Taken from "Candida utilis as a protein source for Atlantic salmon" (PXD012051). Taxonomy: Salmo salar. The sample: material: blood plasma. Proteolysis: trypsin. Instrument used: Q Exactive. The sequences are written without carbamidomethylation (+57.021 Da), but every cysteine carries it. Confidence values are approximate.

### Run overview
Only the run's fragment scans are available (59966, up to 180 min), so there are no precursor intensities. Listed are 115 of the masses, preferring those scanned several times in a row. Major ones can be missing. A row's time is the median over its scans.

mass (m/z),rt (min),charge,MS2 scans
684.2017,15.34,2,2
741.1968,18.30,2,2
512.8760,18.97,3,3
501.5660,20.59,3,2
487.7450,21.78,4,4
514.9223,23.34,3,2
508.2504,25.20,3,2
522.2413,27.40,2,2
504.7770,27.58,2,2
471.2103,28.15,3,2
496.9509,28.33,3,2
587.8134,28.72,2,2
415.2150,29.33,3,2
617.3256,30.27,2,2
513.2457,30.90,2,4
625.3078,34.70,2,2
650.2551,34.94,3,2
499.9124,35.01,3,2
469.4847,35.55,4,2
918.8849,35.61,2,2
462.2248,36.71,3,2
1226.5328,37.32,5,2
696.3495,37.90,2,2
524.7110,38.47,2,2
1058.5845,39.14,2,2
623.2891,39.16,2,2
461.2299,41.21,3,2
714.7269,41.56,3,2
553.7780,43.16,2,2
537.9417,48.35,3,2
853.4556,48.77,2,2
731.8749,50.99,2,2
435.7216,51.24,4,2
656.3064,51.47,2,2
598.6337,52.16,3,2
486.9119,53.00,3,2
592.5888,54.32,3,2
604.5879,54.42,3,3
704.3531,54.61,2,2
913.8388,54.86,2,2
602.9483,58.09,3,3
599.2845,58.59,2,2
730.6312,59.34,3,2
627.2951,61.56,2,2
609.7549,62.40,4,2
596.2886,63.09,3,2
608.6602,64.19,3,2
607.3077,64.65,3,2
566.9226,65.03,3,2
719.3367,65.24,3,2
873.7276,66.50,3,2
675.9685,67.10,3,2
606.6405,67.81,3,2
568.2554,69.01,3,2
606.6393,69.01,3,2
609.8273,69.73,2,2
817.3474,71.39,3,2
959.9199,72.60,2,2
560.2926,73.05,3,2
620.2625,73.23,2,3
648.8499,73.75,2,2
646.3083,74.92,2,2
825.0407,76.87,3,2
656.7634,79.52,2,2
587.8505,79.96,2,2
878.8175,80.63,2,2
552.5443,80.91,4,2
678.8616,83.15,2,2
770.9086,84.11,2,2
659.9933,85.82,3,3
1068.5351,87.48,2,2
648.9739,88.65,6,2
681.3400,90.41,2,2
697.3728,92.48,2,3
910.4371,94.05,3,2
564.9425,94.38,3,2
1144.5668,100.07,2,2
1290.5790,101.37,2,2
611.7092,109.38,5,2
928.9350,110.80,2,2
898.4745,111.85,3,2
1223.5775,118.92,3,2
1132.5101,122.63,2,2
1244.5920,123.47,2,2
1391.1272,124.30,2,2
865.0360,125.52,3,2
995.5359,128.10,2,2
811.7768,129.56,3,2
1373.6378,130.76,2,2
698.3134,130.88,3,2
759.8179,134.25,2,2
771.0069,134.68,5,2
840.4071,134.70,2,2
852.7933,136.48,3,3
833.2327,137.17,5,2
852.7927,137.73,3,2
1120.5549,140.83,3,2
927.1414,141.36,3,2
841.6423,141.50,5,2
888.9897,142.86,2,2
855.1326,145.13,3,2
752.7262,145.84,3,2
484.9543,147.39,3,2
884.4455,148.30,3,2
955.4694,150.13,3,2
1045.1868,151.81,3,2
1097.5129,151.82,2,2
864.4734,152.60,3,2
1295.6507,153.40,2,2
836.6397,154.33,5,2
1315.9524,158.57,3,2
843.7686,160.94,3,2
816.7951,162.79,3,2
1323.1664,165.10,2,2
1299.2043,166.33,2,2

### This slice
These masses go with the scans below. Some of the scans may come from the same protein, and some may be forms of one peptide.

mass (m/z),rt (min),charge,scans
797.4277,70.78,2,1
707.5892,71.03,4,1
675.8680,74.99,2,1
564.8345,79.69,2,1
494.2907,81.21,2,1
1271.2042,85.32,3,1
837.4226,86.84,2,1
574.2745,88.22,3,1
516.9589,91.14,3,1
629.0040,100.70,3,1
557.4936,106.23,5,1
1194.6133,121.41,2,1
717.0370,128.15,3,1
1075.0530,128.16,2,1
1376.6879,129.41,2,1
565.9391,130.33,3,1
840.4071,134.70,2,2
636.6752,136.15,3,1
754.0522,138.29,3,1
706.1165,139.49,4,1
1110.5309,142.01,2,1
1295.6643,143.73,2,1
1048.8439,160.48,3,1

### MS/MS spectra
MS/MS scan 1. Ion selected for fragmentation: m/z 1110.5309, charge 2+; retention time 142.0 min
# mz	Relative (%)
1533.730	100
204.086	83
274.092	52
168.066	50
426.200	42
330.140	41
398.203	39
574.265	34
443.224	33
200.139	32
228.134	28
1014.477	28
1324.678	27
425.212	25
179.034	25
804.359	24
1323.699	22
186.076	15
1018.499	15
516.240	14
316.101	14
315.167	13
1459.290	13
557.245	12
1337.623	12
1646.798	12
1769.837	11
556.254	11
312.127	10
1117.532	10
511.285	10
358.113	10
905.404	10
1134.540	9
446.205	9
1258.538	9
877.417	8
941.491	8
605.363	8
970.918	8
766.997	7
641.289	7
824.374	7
Fragment ions: 641.289: y5, 804.359: y6 +Y, 905.404: y7 +T, 1018.499: y8 +L, 1337.623: y11 +FGD, 1533.730: y13 +PV, 1646.798: y14 +I, 330.140: b3 +QSN, 443.224: b4 +I, 574.265: b5 +M, 312.127: b3-H2O, 425.212: b4-H2O, 426.200: b4-NH3, 556.254: b5-H2O, 557.245: b5-NH3, 200.139: internal-NI-CO, 228.134: internal-NI, 315.167: internal-SNI, 446.205: internal-SNIM
Peptide candidates: {"QSNIMIPVFGDLTYEFSMK": "90%"}

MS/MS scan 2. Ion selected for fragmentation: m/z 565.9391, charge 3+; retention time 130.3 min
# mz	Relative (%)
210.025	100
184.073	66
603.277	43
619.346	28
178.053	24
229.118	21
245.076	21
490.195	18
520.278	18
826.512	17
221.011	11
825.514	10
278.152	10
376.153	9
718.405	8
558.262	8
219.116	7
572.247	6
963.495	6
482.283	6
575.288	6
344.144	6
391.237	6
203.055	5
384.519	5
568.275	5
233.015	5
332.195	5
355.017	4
Fragment ions: 278.152: y2 +MK, 391.237: y3 +I, 520.278: y4 +E, 619.346: y5 +V, 376.153: b3 +M(+15.99)VE, 490.195: b4 +N, 603.277: b5 +I, 219.116: a2, 575.288: a5, 344.144: internal-DEV
Peptide candidates: {"M(+15.99)VENIMDEVVEIMK": "99%"}

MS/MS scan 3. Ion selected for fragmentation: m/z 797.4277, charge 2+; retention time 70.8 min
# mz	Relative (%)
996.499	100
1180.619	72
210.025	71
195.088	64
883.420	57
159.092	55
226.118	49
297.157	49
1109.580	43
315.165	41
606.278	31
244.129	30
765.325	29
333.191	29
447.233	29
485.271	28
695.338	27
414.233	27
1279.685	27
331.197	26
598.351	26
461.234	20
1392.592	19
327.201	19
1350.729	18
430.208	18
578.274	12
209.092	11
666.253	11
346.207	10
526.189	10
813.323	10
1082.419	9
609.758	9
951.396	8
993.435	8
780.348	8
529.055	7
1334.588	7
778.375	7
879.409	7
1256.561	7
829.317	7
Fragment ions: 346.207: y3 +QAK, 461.234: y4 +D, 695.338: y6 +SF, 883.420: y8 +ST, 996.499: y9 +L, 1109.580: y10 +I, 1180.619: y11 +A, 1279.685: y12 +V, 1350.729: y13 +A, 244.129: b2 +DK, 315.165: b3 +A, 414.233: b4 +V, 485.271: b5 +A, 598.351: b6 +I, 778.375: y7-H2O, 226.118: b2-H2O, 297.157: b3-H2O
Peptide candidates: {"DKAVAILSTSFDQAK": "99%"}
Another precursor seems to contribute: HGTDDGM(+15.99)VWMNWK (2+, m/z 796.83): 195.088: b2, 333.191: y2, 447.233: y3, 526.189: b5, 578.274: y4, 829.317: b8

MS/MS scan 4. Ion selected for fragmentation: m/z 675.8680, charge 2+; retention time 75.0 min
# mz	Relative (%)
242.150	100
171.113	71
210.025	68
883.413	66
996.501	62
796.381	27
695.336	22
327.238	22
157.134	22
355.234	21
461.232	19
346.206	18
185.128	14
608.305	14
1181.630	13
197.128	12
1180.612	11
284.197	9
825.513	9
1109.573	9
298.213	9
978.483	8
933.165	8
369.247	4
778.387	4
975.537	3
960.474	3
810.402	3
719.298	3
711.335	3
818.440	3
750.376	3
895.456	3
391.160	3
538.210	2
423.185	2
Compared with scan 3, this peptide measures about 243.12 Da lighter. Recurring here: that scan's y3, y4, y6, y8, y9, y10 and y11. Shifted by that mass: scan 3's b4 to 171.113 (b2 here), b5 to 242.150 (b3 here), b6 to 355.234 (b4 here).
Fragment ions: 346.206: y3 +QAK, 461.232: y4 +D, 608.305: y5 +F, 695.336: y6 +S, 796.381: y7 +T, 883.413: y8 +S, 996.501: y9 +L, 1109.573: y10 +I, 1180.612: y11 +A, 171.113: b2 +AV, 242.150: b3 +A, 355.234: b4 +I, 778.387: y7-H2O, 978.483: y9-H2O, 327.238: a4, 157.134: internal-AI-CO, 185.128: internal-AI, 284.197: internal-VAI, 298.213: internal-AIL, 391.160: internal-FDQ, 423.185: internal-STSF
Peptide candidates: {"AVAILSTSFDQAK": "99%"}

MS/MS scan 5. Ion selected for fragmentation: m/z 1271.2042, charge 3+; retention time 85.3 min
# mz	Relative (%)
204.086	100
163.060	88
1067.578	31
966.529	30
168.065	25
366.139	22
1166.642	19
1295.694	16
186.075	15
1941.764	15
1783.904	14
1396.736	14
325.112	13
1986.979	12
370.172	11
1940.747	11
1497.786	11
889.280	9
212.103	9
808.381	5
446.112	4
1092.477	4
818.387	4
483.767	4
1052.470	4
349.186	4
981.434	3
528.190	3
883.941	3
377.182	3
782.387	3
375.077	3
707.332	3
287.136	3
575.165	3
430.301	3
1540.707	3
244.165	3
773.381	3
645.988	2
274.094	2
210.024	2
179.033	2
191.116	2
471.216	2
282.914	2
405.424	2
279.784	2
Fragment ions: 430.301: y4, 966.529: y8, 483.767: y8++, 1067.578: y9 +T, 1166.642: y10 +V, 1295.694: y11 +E, 1396.736: y12 +T, 1497.786: y13 +T, 287.136: b3 +NAT, 818.387: b8, 370.172: b4-H2O, 471.216: b5-H2O, 168.065: HexNAc-2H2O, 186.075: HexNAc-H2O, 204.086: HexNAc, 366.139: HexHexNAc, 528.190: Hex2HexNAc, 1783.904: Y0, 1986.979: Y1
Peptide candidates: {"N(+2026.69)ATTTEVTPEFYAVLK selected as M+1": "90%"}

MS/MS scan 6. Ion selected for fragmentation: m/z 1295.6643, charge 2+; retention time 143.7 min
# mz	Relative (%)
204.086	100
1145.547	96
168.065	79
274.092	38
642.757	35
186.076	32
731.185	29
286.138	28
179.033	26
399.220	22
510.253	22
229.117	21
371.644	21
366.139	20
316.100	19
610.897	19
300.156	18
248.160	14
Fragment ions: 248.160: y2 +TK, 510.253: y4 +FD, 1145.547: y9, 229.117: b2 +VE, 286.138: b3 +G, 399.220: b4 +I, 300.156: internal-EGI
Peptide candidates: {"VEGIISNSVNFIATPYEFVFDTK": "90%"}

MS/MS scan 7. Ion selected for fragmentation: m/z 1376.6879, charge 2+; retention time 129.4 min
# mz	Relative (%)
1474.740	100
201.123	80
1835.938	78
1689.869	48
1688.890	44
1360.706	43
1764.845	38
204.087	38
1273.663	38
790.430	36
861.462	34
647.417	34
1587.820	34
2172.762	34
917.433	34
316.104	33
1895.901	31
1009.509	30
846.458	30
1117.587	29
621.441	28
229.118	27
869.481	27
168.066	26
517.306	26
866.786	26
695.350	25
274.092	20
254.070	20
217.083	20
Fragment ions: 517.306: y5, 790.430: y7 +SW, 861.462: y8 +A, 1117.587: y10 +QQ, 1273.663: y12 +GV, 1360.706: y13 +S, 1474.740: y14 +N, 1587.820: y15 +L, 1688.890: y16 +T, 1835.938: y17 +F, 229.118: b2 +ID, 917.433: b8, 201.123: a2
Peptide candidates: {"IDLQNDFAFTLNSGVQQASWTGLAR": "90%"}

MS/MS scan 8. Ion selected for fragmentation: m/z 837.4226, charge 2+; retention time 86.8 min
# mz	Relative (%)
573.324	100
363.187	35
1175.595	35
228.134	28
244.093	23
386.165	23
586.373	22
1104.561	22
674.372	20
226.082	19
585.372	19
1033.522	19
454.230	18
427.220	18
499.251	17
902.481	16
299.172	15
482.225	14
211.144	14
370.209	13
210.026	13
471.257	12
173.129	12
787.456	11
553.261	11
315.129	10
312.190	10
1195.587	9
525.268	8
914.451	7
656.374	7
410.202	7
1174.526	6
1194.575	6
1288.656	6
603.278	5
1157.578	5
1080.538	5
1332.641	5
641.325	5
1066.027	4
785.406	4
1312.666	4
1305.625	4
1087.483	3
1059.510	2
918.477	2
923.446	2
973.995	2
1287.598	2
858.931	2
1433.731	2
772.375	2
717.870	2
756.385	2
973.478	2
Fragment ions: 363.187: y3 +TDK, 573.324: y5 +PI, 674.372: y6 +T, 787.456: y7 +L, 902.481: y8 +D, 1033.522: y9 +M, 1104.561: y10 +A, 1175.595: y11 +A, 386.165: b4, 499.251: b5 +I, 641.325: b7 +AA, 1157.578: y11-H2O, 482.225: b5-NH3, 553.261: b6-NH3, 471.257: a5, 211.144: internal-PI, 226.082: internal-EN-H2O, 228.134: internal-NI, 244.093: internal-EN, 299.172: internal-NIA, 312.190: internal-LTP, 315.129: internal-AEN, 370.209: internal-NIAA, 427.220: internal-DLTP
Peptide candidates: {"AAENIAAMDLTPITDK": "99%"}

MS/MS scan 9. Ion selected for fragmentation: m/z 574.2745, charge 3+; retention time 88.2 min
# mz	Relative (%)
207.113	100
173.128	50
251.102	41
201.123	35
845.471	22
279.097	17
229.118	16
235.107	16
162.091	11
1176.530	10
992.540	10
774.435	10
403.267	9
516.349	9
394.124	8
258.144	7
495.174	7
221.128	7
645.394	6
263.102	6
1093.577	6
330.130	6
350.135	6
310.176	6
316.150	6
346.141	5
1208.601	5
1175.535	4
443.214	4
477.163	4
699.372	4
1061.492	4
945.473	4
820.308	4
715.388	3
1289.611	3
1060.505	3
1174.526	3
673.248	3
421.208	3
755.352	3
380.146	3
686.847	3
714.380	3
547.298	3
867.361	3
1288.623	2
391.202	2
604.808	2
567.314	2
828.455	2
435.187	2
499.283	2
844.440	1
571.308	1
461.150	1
Fragment ions: 403.267: y3 +KQK, 516.349: y4 +L, 645.394: y5 +E, 774.435: y6 +E, 845.471: y7 +A, 992.540: y8 +F, 1093.577: y9 +T, 547.298: y9++, 1208.601: y10 +D, 604.808: y10++, 235.107: b2 +SF, 350.135: b3 +D, 258.144: y2-NH3, 828.455: y7-NH3, 207.113: a2, 251.102: internal-DY-CO, 263.102: internal-FD, 279.097: internal-DY, 330.130: internal-AEE, 380.146: internal-YDT, 394.124: internal-DYD, 435.187: internal-DTFA, 443.214: internal-AEEL, 495.174: internal-DYDT
Peptide candidates: {"SFDYDTFAEELKQK": "99%"}

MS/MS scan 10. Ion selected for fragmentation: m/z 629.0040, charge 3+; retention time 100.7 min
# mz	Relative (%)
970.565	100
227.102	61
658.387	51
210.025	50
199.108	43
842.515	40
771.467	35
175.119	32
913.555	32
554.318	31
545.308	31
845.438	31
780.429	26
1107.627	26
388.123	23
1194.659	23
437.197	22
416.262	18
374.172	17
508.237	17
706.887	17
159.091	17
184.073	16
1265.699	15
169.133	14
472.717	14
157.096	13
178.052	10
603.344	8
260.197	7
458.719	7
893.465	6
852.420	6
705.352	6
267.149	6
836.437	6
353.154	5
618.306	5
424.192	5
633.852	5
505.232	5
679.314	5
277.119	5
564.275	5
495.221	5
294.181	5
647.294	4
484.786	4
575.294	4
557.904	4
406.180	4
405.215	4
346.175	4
Fragment ions: 175.119: y1 +R, 416.262: y3 +QI, 545.308: y4 +E, 658.387: y5 +L, 771.467: y6 +L, 842.515: y7 +A, 913.555: y8 +A, 970.565: y9 +G, 1107.627: y10 +H, 554.318: y10++, 1194.659: y11 +S, 1265.699: y12 +A, 706.887: y13++ +F, 780.429: y14++ +F, 893.465: y16++ +PE, 836.437: y15-NH3++, 169.133: a2, 199.108: internal-PE-CO, 227.102: internal-PE, 277.119: internal-EF, 353.154: internal-ASHG, 374.172: internal-PEF, 495.221: internal-EFFA, 679.314: internal-PEFFAS
Peptide candidates: {"VPEFFASHGAALLEQIR": "99%"}

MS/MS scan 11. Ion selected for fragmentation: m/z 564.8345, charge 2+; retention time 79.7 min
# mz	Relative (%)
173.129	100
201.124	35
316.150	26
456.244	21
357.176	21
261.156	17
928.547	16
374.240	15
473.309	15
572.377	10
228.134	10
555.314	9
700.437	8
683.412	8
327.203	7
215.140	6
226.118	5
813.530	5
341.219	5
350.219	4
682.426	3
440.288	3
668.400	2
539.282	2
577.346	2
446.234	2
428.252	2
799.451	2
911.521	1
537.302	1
Fragment ions: 261.156: y2 +NK, 374.240: y3 +L, 473.309: y4 +V, 572.377: y5 +V, 700.437: y6 +Q, 928.547: y8 +DI, 201.124: b2 +SI, 316.150: b3 +D, 683.412: y6-NH3, 911.521: y8-NH3, 539.282: b5-H2O, 173.129: a2, 228.134: internal-QV, 327.203: internal-QVV, 341.219: internal-IQV, 357.176: internal-DIQ, 440.288: internal-IQVV, 456.244: internal-DIQV
Peptide candidates: {"SIDIQVVLNK": "99%"}

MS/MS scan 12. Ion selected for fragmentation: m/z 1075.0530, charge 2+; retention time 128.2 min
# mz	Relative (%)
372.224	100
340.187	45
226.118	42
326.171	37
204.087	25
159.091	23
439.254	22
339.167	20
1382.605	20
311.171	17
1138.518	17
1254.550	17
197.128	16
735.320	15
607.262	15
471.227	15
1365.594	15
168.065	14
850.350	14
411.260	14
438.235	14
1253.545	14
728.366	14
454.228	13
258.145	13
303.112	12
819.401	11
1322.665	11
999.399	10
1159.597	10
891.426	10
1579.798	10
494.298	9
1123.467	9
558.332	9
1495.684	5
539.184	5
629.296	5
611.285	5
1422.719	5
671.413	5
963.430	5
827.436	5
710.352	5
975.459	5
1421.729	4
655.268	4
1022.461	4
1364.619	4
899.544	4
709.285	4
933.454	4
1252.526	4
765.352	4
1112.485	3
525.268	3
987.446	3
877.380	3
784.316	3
Fragment ions: 372.224: y3 +PQK, 558.332: y5 +SV, 671.413: y6 +L, 1159.597: y10, 1322.665: y11 +Y, 1421.729: y12 +V, 1579.798: y14 +SA, 197.128: b2 +VP, 326.171: b3 +E, 439.254: b4 +I, 728.366: b7 +MSA, 827.436: b8 +V, 1365.594: b12, 258.145: y2-NH3, 710.352: b7-H2O, 411.260: a4, 340.187: internal-PEI, 471.227: internal-PEIM, 539.184: internal-YMED, 629.296: internal-PEIMSA
Peptide candidates: {"VPEIMSAVYMEDILSVPQK": "99%"}

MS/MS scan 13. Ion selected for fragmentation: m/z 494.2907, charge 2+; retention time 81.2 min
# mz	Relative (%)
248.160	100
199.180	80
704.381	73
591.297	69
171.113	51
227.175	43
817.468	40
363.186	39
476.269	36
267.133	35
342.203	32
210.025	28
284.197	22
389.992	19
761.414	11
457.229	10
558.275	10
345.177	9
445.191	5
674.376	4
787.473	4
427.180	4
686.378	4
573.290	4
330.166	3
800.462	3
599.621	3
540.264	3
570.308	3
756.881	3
Fragment ions: 248.160: y2 +TK, 363.186: y3 +D, 476.269: y4 +I, 591.297: y5 +D, 704.381: y6 +L, 817.468: y7 +L, 171.113: b2 +GL, 284.197: b3 +L, 345.177: y3-H2O, 573.290: y5-H2O, 199.180: internal-LL-CO, 227.175: internal-LL, 330.166: internal-IDT, 342.203: internal-LLD, 445.191: internal-DIDT, 457.229: internal-LDID
Peptide candidates: {"GLLLDIDTK": "99%"}

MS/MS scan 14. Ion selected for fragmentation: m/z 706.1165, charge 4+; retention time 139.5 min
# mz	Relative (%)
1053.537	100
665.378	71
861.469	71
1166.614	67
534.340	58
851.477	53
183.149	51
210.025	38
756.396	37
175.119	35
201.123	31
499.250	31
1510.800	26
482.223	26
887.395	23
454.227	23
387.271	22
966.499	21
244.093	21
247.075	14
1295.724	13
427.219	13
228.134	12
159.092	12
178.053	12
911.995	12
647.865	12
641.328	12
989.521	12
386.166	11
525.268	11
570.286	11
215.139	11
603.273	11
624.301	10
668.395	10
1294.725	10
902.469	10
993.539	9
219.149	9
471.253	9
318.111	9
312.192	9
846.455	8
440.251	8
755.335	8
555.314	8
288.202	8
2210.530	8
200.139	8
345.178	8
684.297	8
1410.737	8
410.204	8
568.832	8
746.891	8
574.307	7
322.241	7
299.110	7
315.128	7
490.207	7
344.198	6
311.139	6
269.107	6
Compared with scan 8, the neutral mass is about 1147.61 Da heavier. Shared peaks include that scan's b4, b5 and b7. Shifted by that mass: that scan's y3 to 1510.800 (y13 here).
Fragment ions: 175.119: y1 +R, 288.202: y2 +L, 387.271: y3 +V, 534.340: y4 +F, 665.378: y5 +M, 851.477: y7 +SV, 966.499: y8 +D, 1053.537: y9 +S, 1166.614: y10 +L, 1294.725: y11 +K, 647.865: y11++, 1510.800: y13 +TD, 574.307: y15+++ +PI, 386.166: b4, 499.250: b5 +I, 570.286: b6 +A, 641.328: b7 +A, 887.395: b9 +MD, 746.891: y13-H2O++, 482.223: b5-NH3, 624.301: b7-NH3, 755.335: b8-NH3, 471.253: a5, 200.139: internal-NI-CO, 201.123: internal-LS, 215.139: internal-LT, 228.134: internal-NI, 244.093: internal-EN, 247.075: internal-MD, 312.192: internal-LTP, 315.128: internal-AEN, 318.111: internal-AMD, 345.178: internal-TDK, 427.219: internal-DLTP, 555.314: internal-PITDK, 668.395: internal-PITDKL, 1295.724: y11 isotope
Peptide candidates: {"AAENIAAMDLTPITDKLSDSVMFVLR": "99%"}

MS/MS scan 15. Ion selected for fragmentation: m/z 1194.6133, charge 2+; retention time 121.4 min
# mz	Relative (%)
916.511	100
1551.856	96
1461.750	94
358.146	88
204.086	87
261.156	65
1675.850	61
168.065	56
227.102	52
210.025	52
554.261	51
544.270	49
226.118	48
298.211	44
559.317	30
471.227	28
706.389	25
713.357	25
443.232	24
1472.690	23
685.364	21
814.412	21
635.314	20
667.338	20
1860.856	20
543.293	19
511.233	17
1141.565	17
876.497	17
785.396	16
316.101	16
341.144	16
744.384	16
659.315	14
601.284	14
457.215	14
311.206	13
Fragment ions: 261.156: y2 +NK, 559.317: y5 +NAI, 706.389: y6 +F, 916.511: y8 +PI, 1461.750: y13, 1675.850: y15 +TI, 713.357: b6, 814.412: b7 +T, 1472.690: b13, 785.396: b14++ +P, 226.118: b2-NH3, 685.364: a6, 341.144: internal-NPE, 471.227: internal-PEMI, 543.293: internal-PIFNA
Peptide candidates: {"KNPEMITIGIDMEPIFNAINK": "90%"}

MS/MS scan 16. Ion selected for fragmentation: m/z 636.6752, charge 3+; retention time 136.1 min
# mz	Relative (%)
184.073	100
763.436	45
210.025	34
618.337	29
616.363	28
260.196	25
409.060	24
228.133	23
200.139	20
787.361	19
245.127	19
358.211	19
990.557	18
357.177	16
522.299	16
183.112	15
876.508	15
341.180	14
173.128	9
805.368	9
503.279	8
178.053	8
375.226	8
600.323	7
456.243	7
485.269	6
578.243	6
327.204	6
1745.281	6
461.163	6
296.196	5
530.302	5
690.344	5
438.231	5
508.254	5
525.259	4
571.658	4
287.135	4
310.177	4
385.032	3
Fragment ions: 260.196: y2 +LK, 375.226: y3 +D, 503.279: y4 +Q, 616.363: y5 +I, 763.436: y6 +F, 876.508: y7 +L, 990.557: y8 +N, 228.133: b2 +QV, 327.204: b3 +V, 456.243: b4 +E, 690.344: b6 +SF, 805.368: b7 +D, 485.269: y4-H2O, 310.177: b3-NH3, 438.231: b4-H2O, 525.259: b5-H2O, 787.361: b7-H2O, 200.139: a2, 357.177: internal-IQD
Peptide candidates: {"QVVESFDINLFIQDLK": "99%"}

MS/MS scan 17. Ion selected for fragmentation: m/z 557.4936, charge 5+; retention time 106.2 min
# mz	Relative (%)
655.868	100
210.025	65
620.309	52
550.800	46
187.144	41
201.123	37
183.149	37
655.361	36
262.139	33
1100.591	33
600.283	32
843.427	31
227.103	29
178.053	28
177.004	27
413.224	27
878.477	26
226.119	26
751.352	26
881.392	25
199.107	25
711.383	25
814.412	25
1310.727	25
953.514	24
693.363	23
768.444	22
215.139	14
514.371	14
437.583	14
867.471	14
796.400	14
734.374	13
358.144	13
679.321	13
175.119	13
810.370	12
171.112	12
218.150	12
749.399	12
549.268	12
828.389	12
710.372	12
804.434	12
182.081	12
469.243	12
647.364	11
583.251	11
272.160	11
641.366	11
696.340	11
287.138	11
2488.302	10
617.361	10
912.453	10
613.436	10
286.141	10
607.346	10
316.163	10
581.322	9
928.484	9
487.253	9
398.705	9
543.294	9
Fragment ions: 175.119: y1 +R, 413.224: y3 +HT, 655.361: y5 +NK, 768.444: y6 +I, 953.514: y8 +NA, 1100.591: y9 +F, 550.800: y9++, 607.346: y10++ +I, 1310.727: y11 +P, 655.868: y11++, 437.583: y11+++, 843.427: y14++ +DME, 928.484: y16++ +GI, 469.243: b4, 600.283: b5 +M, 814.412: b7 +IT, 647.364: y11-NH3++, 711.383: y12-H2O++, 226.119: b2-NH3, 583.251: b5-NH3, 696.340: b6-NH3, 796.400: b7-H2O, 398.705: b7-H2O++, 171.112: internal-IG, 187.144: internal-IT-CO, 199.107: internal-PE-CO, 215.139: internal-IT, 227.103: internal-PE, 272.160: internal-TIG, 286.141: internal-GID, 358.144: internal-PEM, 487.253: internal-EPIF, 543.294: internal-PIFNA
Peptide candidates: {"KNPEMITIGIDMEPIFNAINKHTR selected as M+1": "99%"}

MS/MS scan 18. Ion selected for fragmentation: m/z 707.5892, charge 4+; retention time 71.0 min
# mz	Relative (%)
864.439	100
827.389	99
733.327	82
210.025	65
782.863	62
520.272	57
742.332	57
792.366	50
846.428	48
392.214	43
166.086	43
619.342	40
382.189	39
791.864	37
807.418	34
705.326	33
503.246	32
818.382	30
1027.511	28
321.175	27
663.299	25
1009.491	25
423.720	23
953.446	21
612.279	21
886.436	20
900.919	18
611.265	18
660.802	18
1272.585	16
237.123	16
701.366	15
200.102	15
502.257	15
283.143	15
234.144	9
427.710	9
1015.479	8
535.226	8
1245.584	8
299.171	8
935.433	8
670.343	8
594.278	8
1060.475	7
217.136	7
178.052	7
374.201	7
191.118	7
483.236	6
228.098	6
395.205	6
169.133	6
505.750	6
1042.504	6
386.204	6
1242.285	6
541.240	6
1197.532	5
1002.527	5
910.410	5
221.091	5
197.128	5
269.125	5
Fragment ions: 234.144: y2 +SK, 321.175: y3 +S, 392.214: y4 +A, 520.272: y5 +Q, 619.342: y6 +V, 807.418: y8 +TS, 864.439: y9 +G, 1027.511: y10 +Y, 382.189: b3 +IMH, 483.236: b4 +T, 612.279: b5 +E, 1060.475: b9, 1197.532: b10 +H, 663.299: b11++ +Q, 742.332: b13++ +GT, 791.864: b14++ +V, 827.389: b15++ +A, 900.919: b16++ +F, 374.201: y4-H2O, 502.257: y5-H2O, 503.246: y5-NH3, 395.205: y8-H2O++, 846.428: y9-H2O, 423.720: y9-H2O++, 1009.491: y10-H2O, 733.327: b13-H2O++, 782.863: b14-H2O++, 818.382: b15-H2O++, 217.136: a2, 200.102: internal-QA, 221.091: internal-YG, 299.171: internal-VQA, 386.204: internal-QGTV, 792.366: b14++ isotope
Peptide candidates: {"IMHTEFSVDHQGTVAFYGTSVQASSK": "99%"}

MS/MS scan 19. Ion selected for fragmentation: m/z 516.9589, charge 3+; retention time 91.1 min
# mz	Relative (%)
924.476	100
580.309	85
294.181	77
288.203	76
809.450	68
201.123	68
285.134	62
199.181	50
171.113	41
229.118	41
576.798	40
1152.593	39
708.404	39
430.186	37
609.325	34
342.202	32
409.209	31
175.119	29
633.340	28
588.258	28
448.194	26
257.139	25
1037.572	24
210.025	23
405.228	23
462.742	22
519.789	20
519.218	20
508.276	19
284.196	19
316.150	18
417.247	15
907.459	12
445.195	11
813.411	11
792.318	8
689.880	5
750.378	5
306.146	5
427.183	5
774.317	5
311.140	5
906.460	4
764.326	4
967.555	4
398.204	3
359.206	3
Compared with scan 13, the neutral mass is about 561.29 Da heavier. The peaks in common include scan 13's b2 and b3. Shifted by that mass: that scan's y2 to 809.450 (y6 here), y3 to 924.476 (y7 here), y4 to 1037.572 (y8 here), y5 to 1152.593 (y9 here).
Fragment ions: 175.119: y1 +R, 288.203: y2 +I, 417.247: y3 +E, 580.309: y4 +Y, 708.404: y5 +K, 809.450: y6 +T, 405.228: y6++, 924.476: y7 +D, 462.742: y7++, 1037.572: y8 +I, 1152.593: y9 +D, 576.798: y9++, 633.340: y10++ +L, 689.880: y11++ +L, 171.113: b2 +GL, 284.196: b3 +L, 906.460: y7-H2O, 907.459: y7-NH3, 201.123: internal-LD-CO, 229.118: internal-LD, 342.202: internal-LLD, 445.195: internal-DIDT
Peptide candidates: {"GLLLDIDTKYEIR": "99%"}

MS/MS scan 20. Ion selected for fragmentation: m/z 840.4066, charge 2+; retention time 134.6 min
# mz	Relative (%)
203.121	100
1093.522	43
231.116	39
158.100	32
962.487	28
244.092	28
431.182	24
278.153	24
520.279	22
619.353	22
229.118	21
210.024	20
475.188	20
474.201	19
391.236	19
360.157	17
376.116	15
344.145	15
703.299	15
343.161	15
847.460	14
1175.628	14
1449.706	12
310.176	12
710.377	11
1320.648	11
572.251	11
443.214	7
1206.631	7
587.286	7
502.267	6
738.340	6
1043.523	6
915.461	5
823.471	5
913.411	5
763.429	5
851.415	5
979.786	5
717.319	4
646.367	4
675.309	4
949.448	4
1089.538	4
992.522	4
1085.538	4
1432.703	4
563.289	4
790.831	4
Compared with scan 2, the neutral mass is about 16.00 Da lighter. The peaks in common include that scan's y2, y3, y4 and y5. Moved by the same mass: scan 2's b3 to 360.157, b4 to 474.201, b5 to 587.286.
Fragment ions: 278.153: y2 +MK, 391.236: y3 +I, 520.279: y4 +E, 619.353: y5 +V, 847.460: y7 +EV, 962.487: y8 +D, 1093.522: y9 +M, 1320.648: y11 +NI, 1449.706: y12 +E, 231.116: b2 +MV, 360.157: b3 +E, 474.201: b4 +N, 587.286: b5 +I, 502.267: y4-H2O, 203.121: a2, 229.118: internal-VE, 244.092: internal-EN, 343.161: internal-VEN, 344.145: internal-DEV, 376.116: internal-MDE, 443.214: internal-DEVV, 475.188: internal-MDEV
Peptide candidates: {"MVENIMDEVVEIMK": "99%"}

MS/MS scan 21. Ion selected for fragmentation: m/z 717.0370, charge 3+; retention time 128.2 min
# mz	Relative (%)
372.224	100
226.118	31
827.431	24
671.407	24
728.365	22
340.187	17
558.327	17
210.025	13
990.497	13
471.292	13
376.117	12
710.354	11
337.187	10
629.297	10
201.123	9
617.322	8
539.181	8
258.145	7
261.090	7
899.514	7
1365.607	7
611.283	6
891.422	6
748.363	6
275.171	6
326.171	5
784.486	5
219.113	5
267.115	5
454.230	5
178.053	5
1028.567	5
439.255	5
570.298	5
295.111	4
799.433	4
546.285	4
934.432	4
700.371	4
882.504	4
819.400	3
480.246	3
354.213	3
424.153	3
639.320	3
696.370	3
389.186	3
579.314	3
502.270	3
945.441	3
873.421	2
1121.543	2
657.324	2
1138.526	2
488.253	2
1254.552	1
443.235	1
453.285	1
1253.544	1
Same neutral mass as scan 12, at another charge and at about the same time. Recurring here: that scan's b3, b4, b7, b8, b12, y3, y5 and y6.
Fragment ions: 275.171: y2 +QK, 372.224: y3 +P, 471.292: y4 +V, 558.327: y5 +S, 671.407: y6 +L, 784.486: y7 +I, 899.514: y8 +D, 1028.567: y9 +E, 326.171: b3 +VPE, 439.255: b4 +I, 570.298: b5 +M, 657.324: b6 +S, 728.365: b7 +A, 827.431: b8 +V, 990.497: b9 +Y, 1121.543: b10 +M, 1365.607: b12 +ED, 258.145: y2-NH3, 354.213: y3-H2O, 453.285: y4-H2O, 882.504: y8-NH3, 639.320: b6-H2O, 710.354: b7-H2O, 700.371: a7, 799.433: a8, 201.123: internal-LS, 226.118: internal-PQ, 261.090: internal-ME, 267.115: internal-YM-CO, 295.111: internal-YM, 340.187: internal-PEI, 376.117: internal-MED, 389.186: internal-MSAV, 424.153: internal-YME, 539.181: internal-YMED, 629.297: internal-PEIMSA
Peptide candidates: {"VPEIMSAVYMEDILSVPQK": "99%"}

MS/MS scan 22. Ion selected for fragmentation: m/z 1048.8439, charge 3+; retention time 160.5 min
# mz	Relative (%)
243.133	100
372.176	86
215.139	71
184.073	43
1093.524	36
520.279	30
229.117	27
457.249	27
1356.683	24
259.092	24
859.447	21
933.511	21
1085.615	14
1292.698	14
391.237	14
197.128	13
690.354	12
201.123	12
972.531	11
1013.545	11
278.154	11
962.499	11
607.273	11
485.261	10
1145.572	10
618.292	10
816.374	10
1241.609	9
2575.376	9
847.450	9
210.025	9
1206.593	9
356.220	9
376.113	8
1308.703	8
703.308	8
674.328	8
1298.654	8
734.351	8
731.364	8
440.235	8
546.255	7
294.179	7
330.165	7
Fragment ions: 278.154: y2 +MK, 391.237: y3 +I, 520.279: y4 +E, 847.450: y7 +EVV, 1093.524: y9 +MD, 243.133: b2 +IE, 372.176: b3 +E, 485.261: b4 +I, 215.139: a2, 201.123: internal-LS, 229.117: internal-EV, 259.092: internal-EE, 356.220: internal-EIL, 376.113: internal-MDE
Peptide candidates: {"IEEILSNYEVEKM(+15.99)VEN(+0.98)IMDEVVEIMK selected as M+1": "30%", "IEEILSN(+0.98)YEVEKM(+15.99)VENIMDEVVEIMK selected as M+1": "30%", "IEEILSNYEVEKM(+15.99)VENIMDEVVEIMK selected as M+2": "30%"}
A deamidated peptide is hard to tell from a heavier isotope of the unmodified one.

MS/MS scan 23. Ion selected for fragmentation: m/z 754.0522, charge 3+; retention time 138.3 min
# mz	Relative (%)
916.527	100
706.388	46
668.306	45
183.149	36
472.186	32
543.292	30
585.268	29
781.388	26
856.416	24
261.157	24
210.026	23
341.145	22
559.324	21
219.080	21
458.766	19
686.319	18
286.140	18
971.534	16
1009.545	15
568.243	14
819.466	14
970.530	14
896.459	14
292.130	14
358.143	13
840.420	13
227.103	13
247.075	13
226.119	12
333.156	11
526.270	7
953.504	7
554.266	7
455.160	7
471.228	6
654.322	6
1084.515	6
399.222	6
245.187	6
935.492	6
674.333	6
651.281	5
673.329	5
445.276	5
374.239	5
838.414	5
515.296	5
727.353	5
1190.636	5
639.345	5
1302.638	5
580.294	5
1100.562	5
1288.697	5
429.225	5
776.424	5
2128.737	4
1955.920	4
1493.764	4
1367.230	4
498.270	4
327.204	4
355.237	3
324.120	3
Against scan 15, this peptide measures about 128.08 Da lighter. The peaks in common include scan 15's y2, y5, y6 and y8. Shifted by that mass: scan 15's b6 to 585.268 (b5 here), b7 to 686.319 (b6 here).
Fragment ions: 261.157: y2 +NK, 374.239: y3 +I, 445.276: y4 +A, 559.324: y5 +N, 706.388: y6 +F, 819.466: y7 +I, 916.527: y8 +P, 458.766: y8++, 341.145: b3 +NPE, 472.186: b4 +M, 585.268: b5 +I, 686.319: b6 +T, 856.416: b8 +IG, 1084.515: b10 +ID, 580.294: y10-NH3++, 324.120: b3-NH3, 455.160: b4-NH3, 568.243: b5-NH3, 668.306: b6-H2O, 781.388: b7-H2O, 838.414: b8-H2O, 219.080: internal-DM-CO, 227.103: internal-PE, 247.075: internal-DM, 286.140: internal-GID, 333.156: internal-FNA, 358.143: internal-PEM, 399.222: internal-IGID, 471.228: internal-PEMI, 543.292: internal-PIFNA
Peptide candidates: {"NPEMITIGIDMEPIFNAINK": "99%"}

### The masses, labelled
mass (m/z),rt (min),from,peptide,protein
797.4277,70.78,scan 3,DKAVAILSTSFDQAK,Apolipoprotein B-100 (A0A1S3M854)
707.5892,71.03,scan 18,IMHTEFSVDHQGTVAFYGTSVQASSK,Apolipoprotein B-100 (A0A1S3M854)
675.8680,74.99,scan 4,AVAILSTSFDQAK,Apolipoprotein B-100 (A0A1S3M854)
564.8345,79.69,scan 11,SIDIQVVLNK,Apolipoprotein B-100 (A0A1S3M854)
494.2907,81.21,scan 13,GLLLDIDTK,Apolipoprotein B-100 (A0A1S3M854)
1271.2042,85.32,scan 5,N(+2026.69)ATTTEVTPEFYAVLK selected as M+1,Apolipoprotein B-100 (A0A1S3M854)
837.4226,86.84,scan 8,AAENIAAMDLTPITDK,Apolipoprotein B-100 (A0A1S3M854)
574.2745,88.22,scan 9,SFDYDTFAEELKQK,Apolipoprotein B-100 (A0A1S3M854)
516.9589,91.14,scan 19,GLLLDIDTKYEIR,Apolipoprotein B-100 (A0A1S3M854)
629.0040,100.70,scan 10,VPEFFASHGAALLEQIR,Apolipoprotein B-100 (A0A1S3M854)
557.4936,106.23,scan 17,KNPEMITIGIDMEPIFNAINKHTR selected as M+1,Apolipoprotein B-100 (A0A1S3M854)
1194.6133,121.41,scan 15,KNPEMITIGIDMEPIFNAINK,Apolipoprotein B-100 (A0A1S3M854)
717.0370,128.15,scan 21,VPEIMSAVYMEDILSVPQK,Apolipoprotein B-100 (A0A1S3M854)
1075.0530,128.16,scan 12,VPEIMSAVYMEDILSVPQK,Apolipoprotein B-100 (A0A1S3M854)
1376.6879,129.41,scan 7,IDLQNDFAFTLNSGVQQASWTGLAR,Apolipoprotein B-100 (A0A1S3M854)
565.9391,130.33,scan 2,M(+15.99)VENIMDEVVEIMK,Apolipoprotein B-100 (A0A1S3M854)
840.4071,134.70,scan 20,MVENIMDEVVEIMK,Apolipoprotein B-100 (A0A1S3M854)
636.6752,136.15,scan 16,QVVESFDINLFIQDLK,Apolipoprotein B-100 (A0A1S3M854)
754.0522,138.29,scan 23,NPEMITIGIDMEPIFNAINK,Apolipoprotein B-100 (A0A1S3M854)
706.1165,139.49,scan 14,AAENIAAMDLTPITDKLSDSVMFVLR,Apolipoprotein B-100 (A0A1S3M854)
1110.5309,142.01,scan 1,QSNIMIPVFGDLTYEFSMK,Apolipoprotein B-100 (A0A1S3M854)
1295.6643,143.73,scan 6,VEGIISNSVNFIATPYEFVFDTK,Apolipoprotein B-100 (A0A1S3M854)
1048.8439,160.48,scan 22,IEEILSNYEVEKM(+15.99)VEN(+0.98)IMDEVVEIMK selected as M+1 (uncertain),Apolipoprotein B-100 (A0A1S3M854)

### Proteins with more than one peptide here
- Scans 1, 2, 3, 4, 5, 6, 7, 8, 9, 10, 11, 12, 13, 14, 15, 16, 17, 18, 19, 20, 21, 22 and 23: 21 peptides of Apolipoprotein B-100 (LOC106571178, A0A1S3M854). These scans cover residues 2054-2066, 2078-2093, 2146-2171, 2188-2197, 2234-2247, 2281-2296, 2332-2357, 2531-2553, 2570-2594, 2676-2699, 2710-2724, 2790-2808, 2994-3012, 3035-3060 and 3115-3131 of its 3313 residues.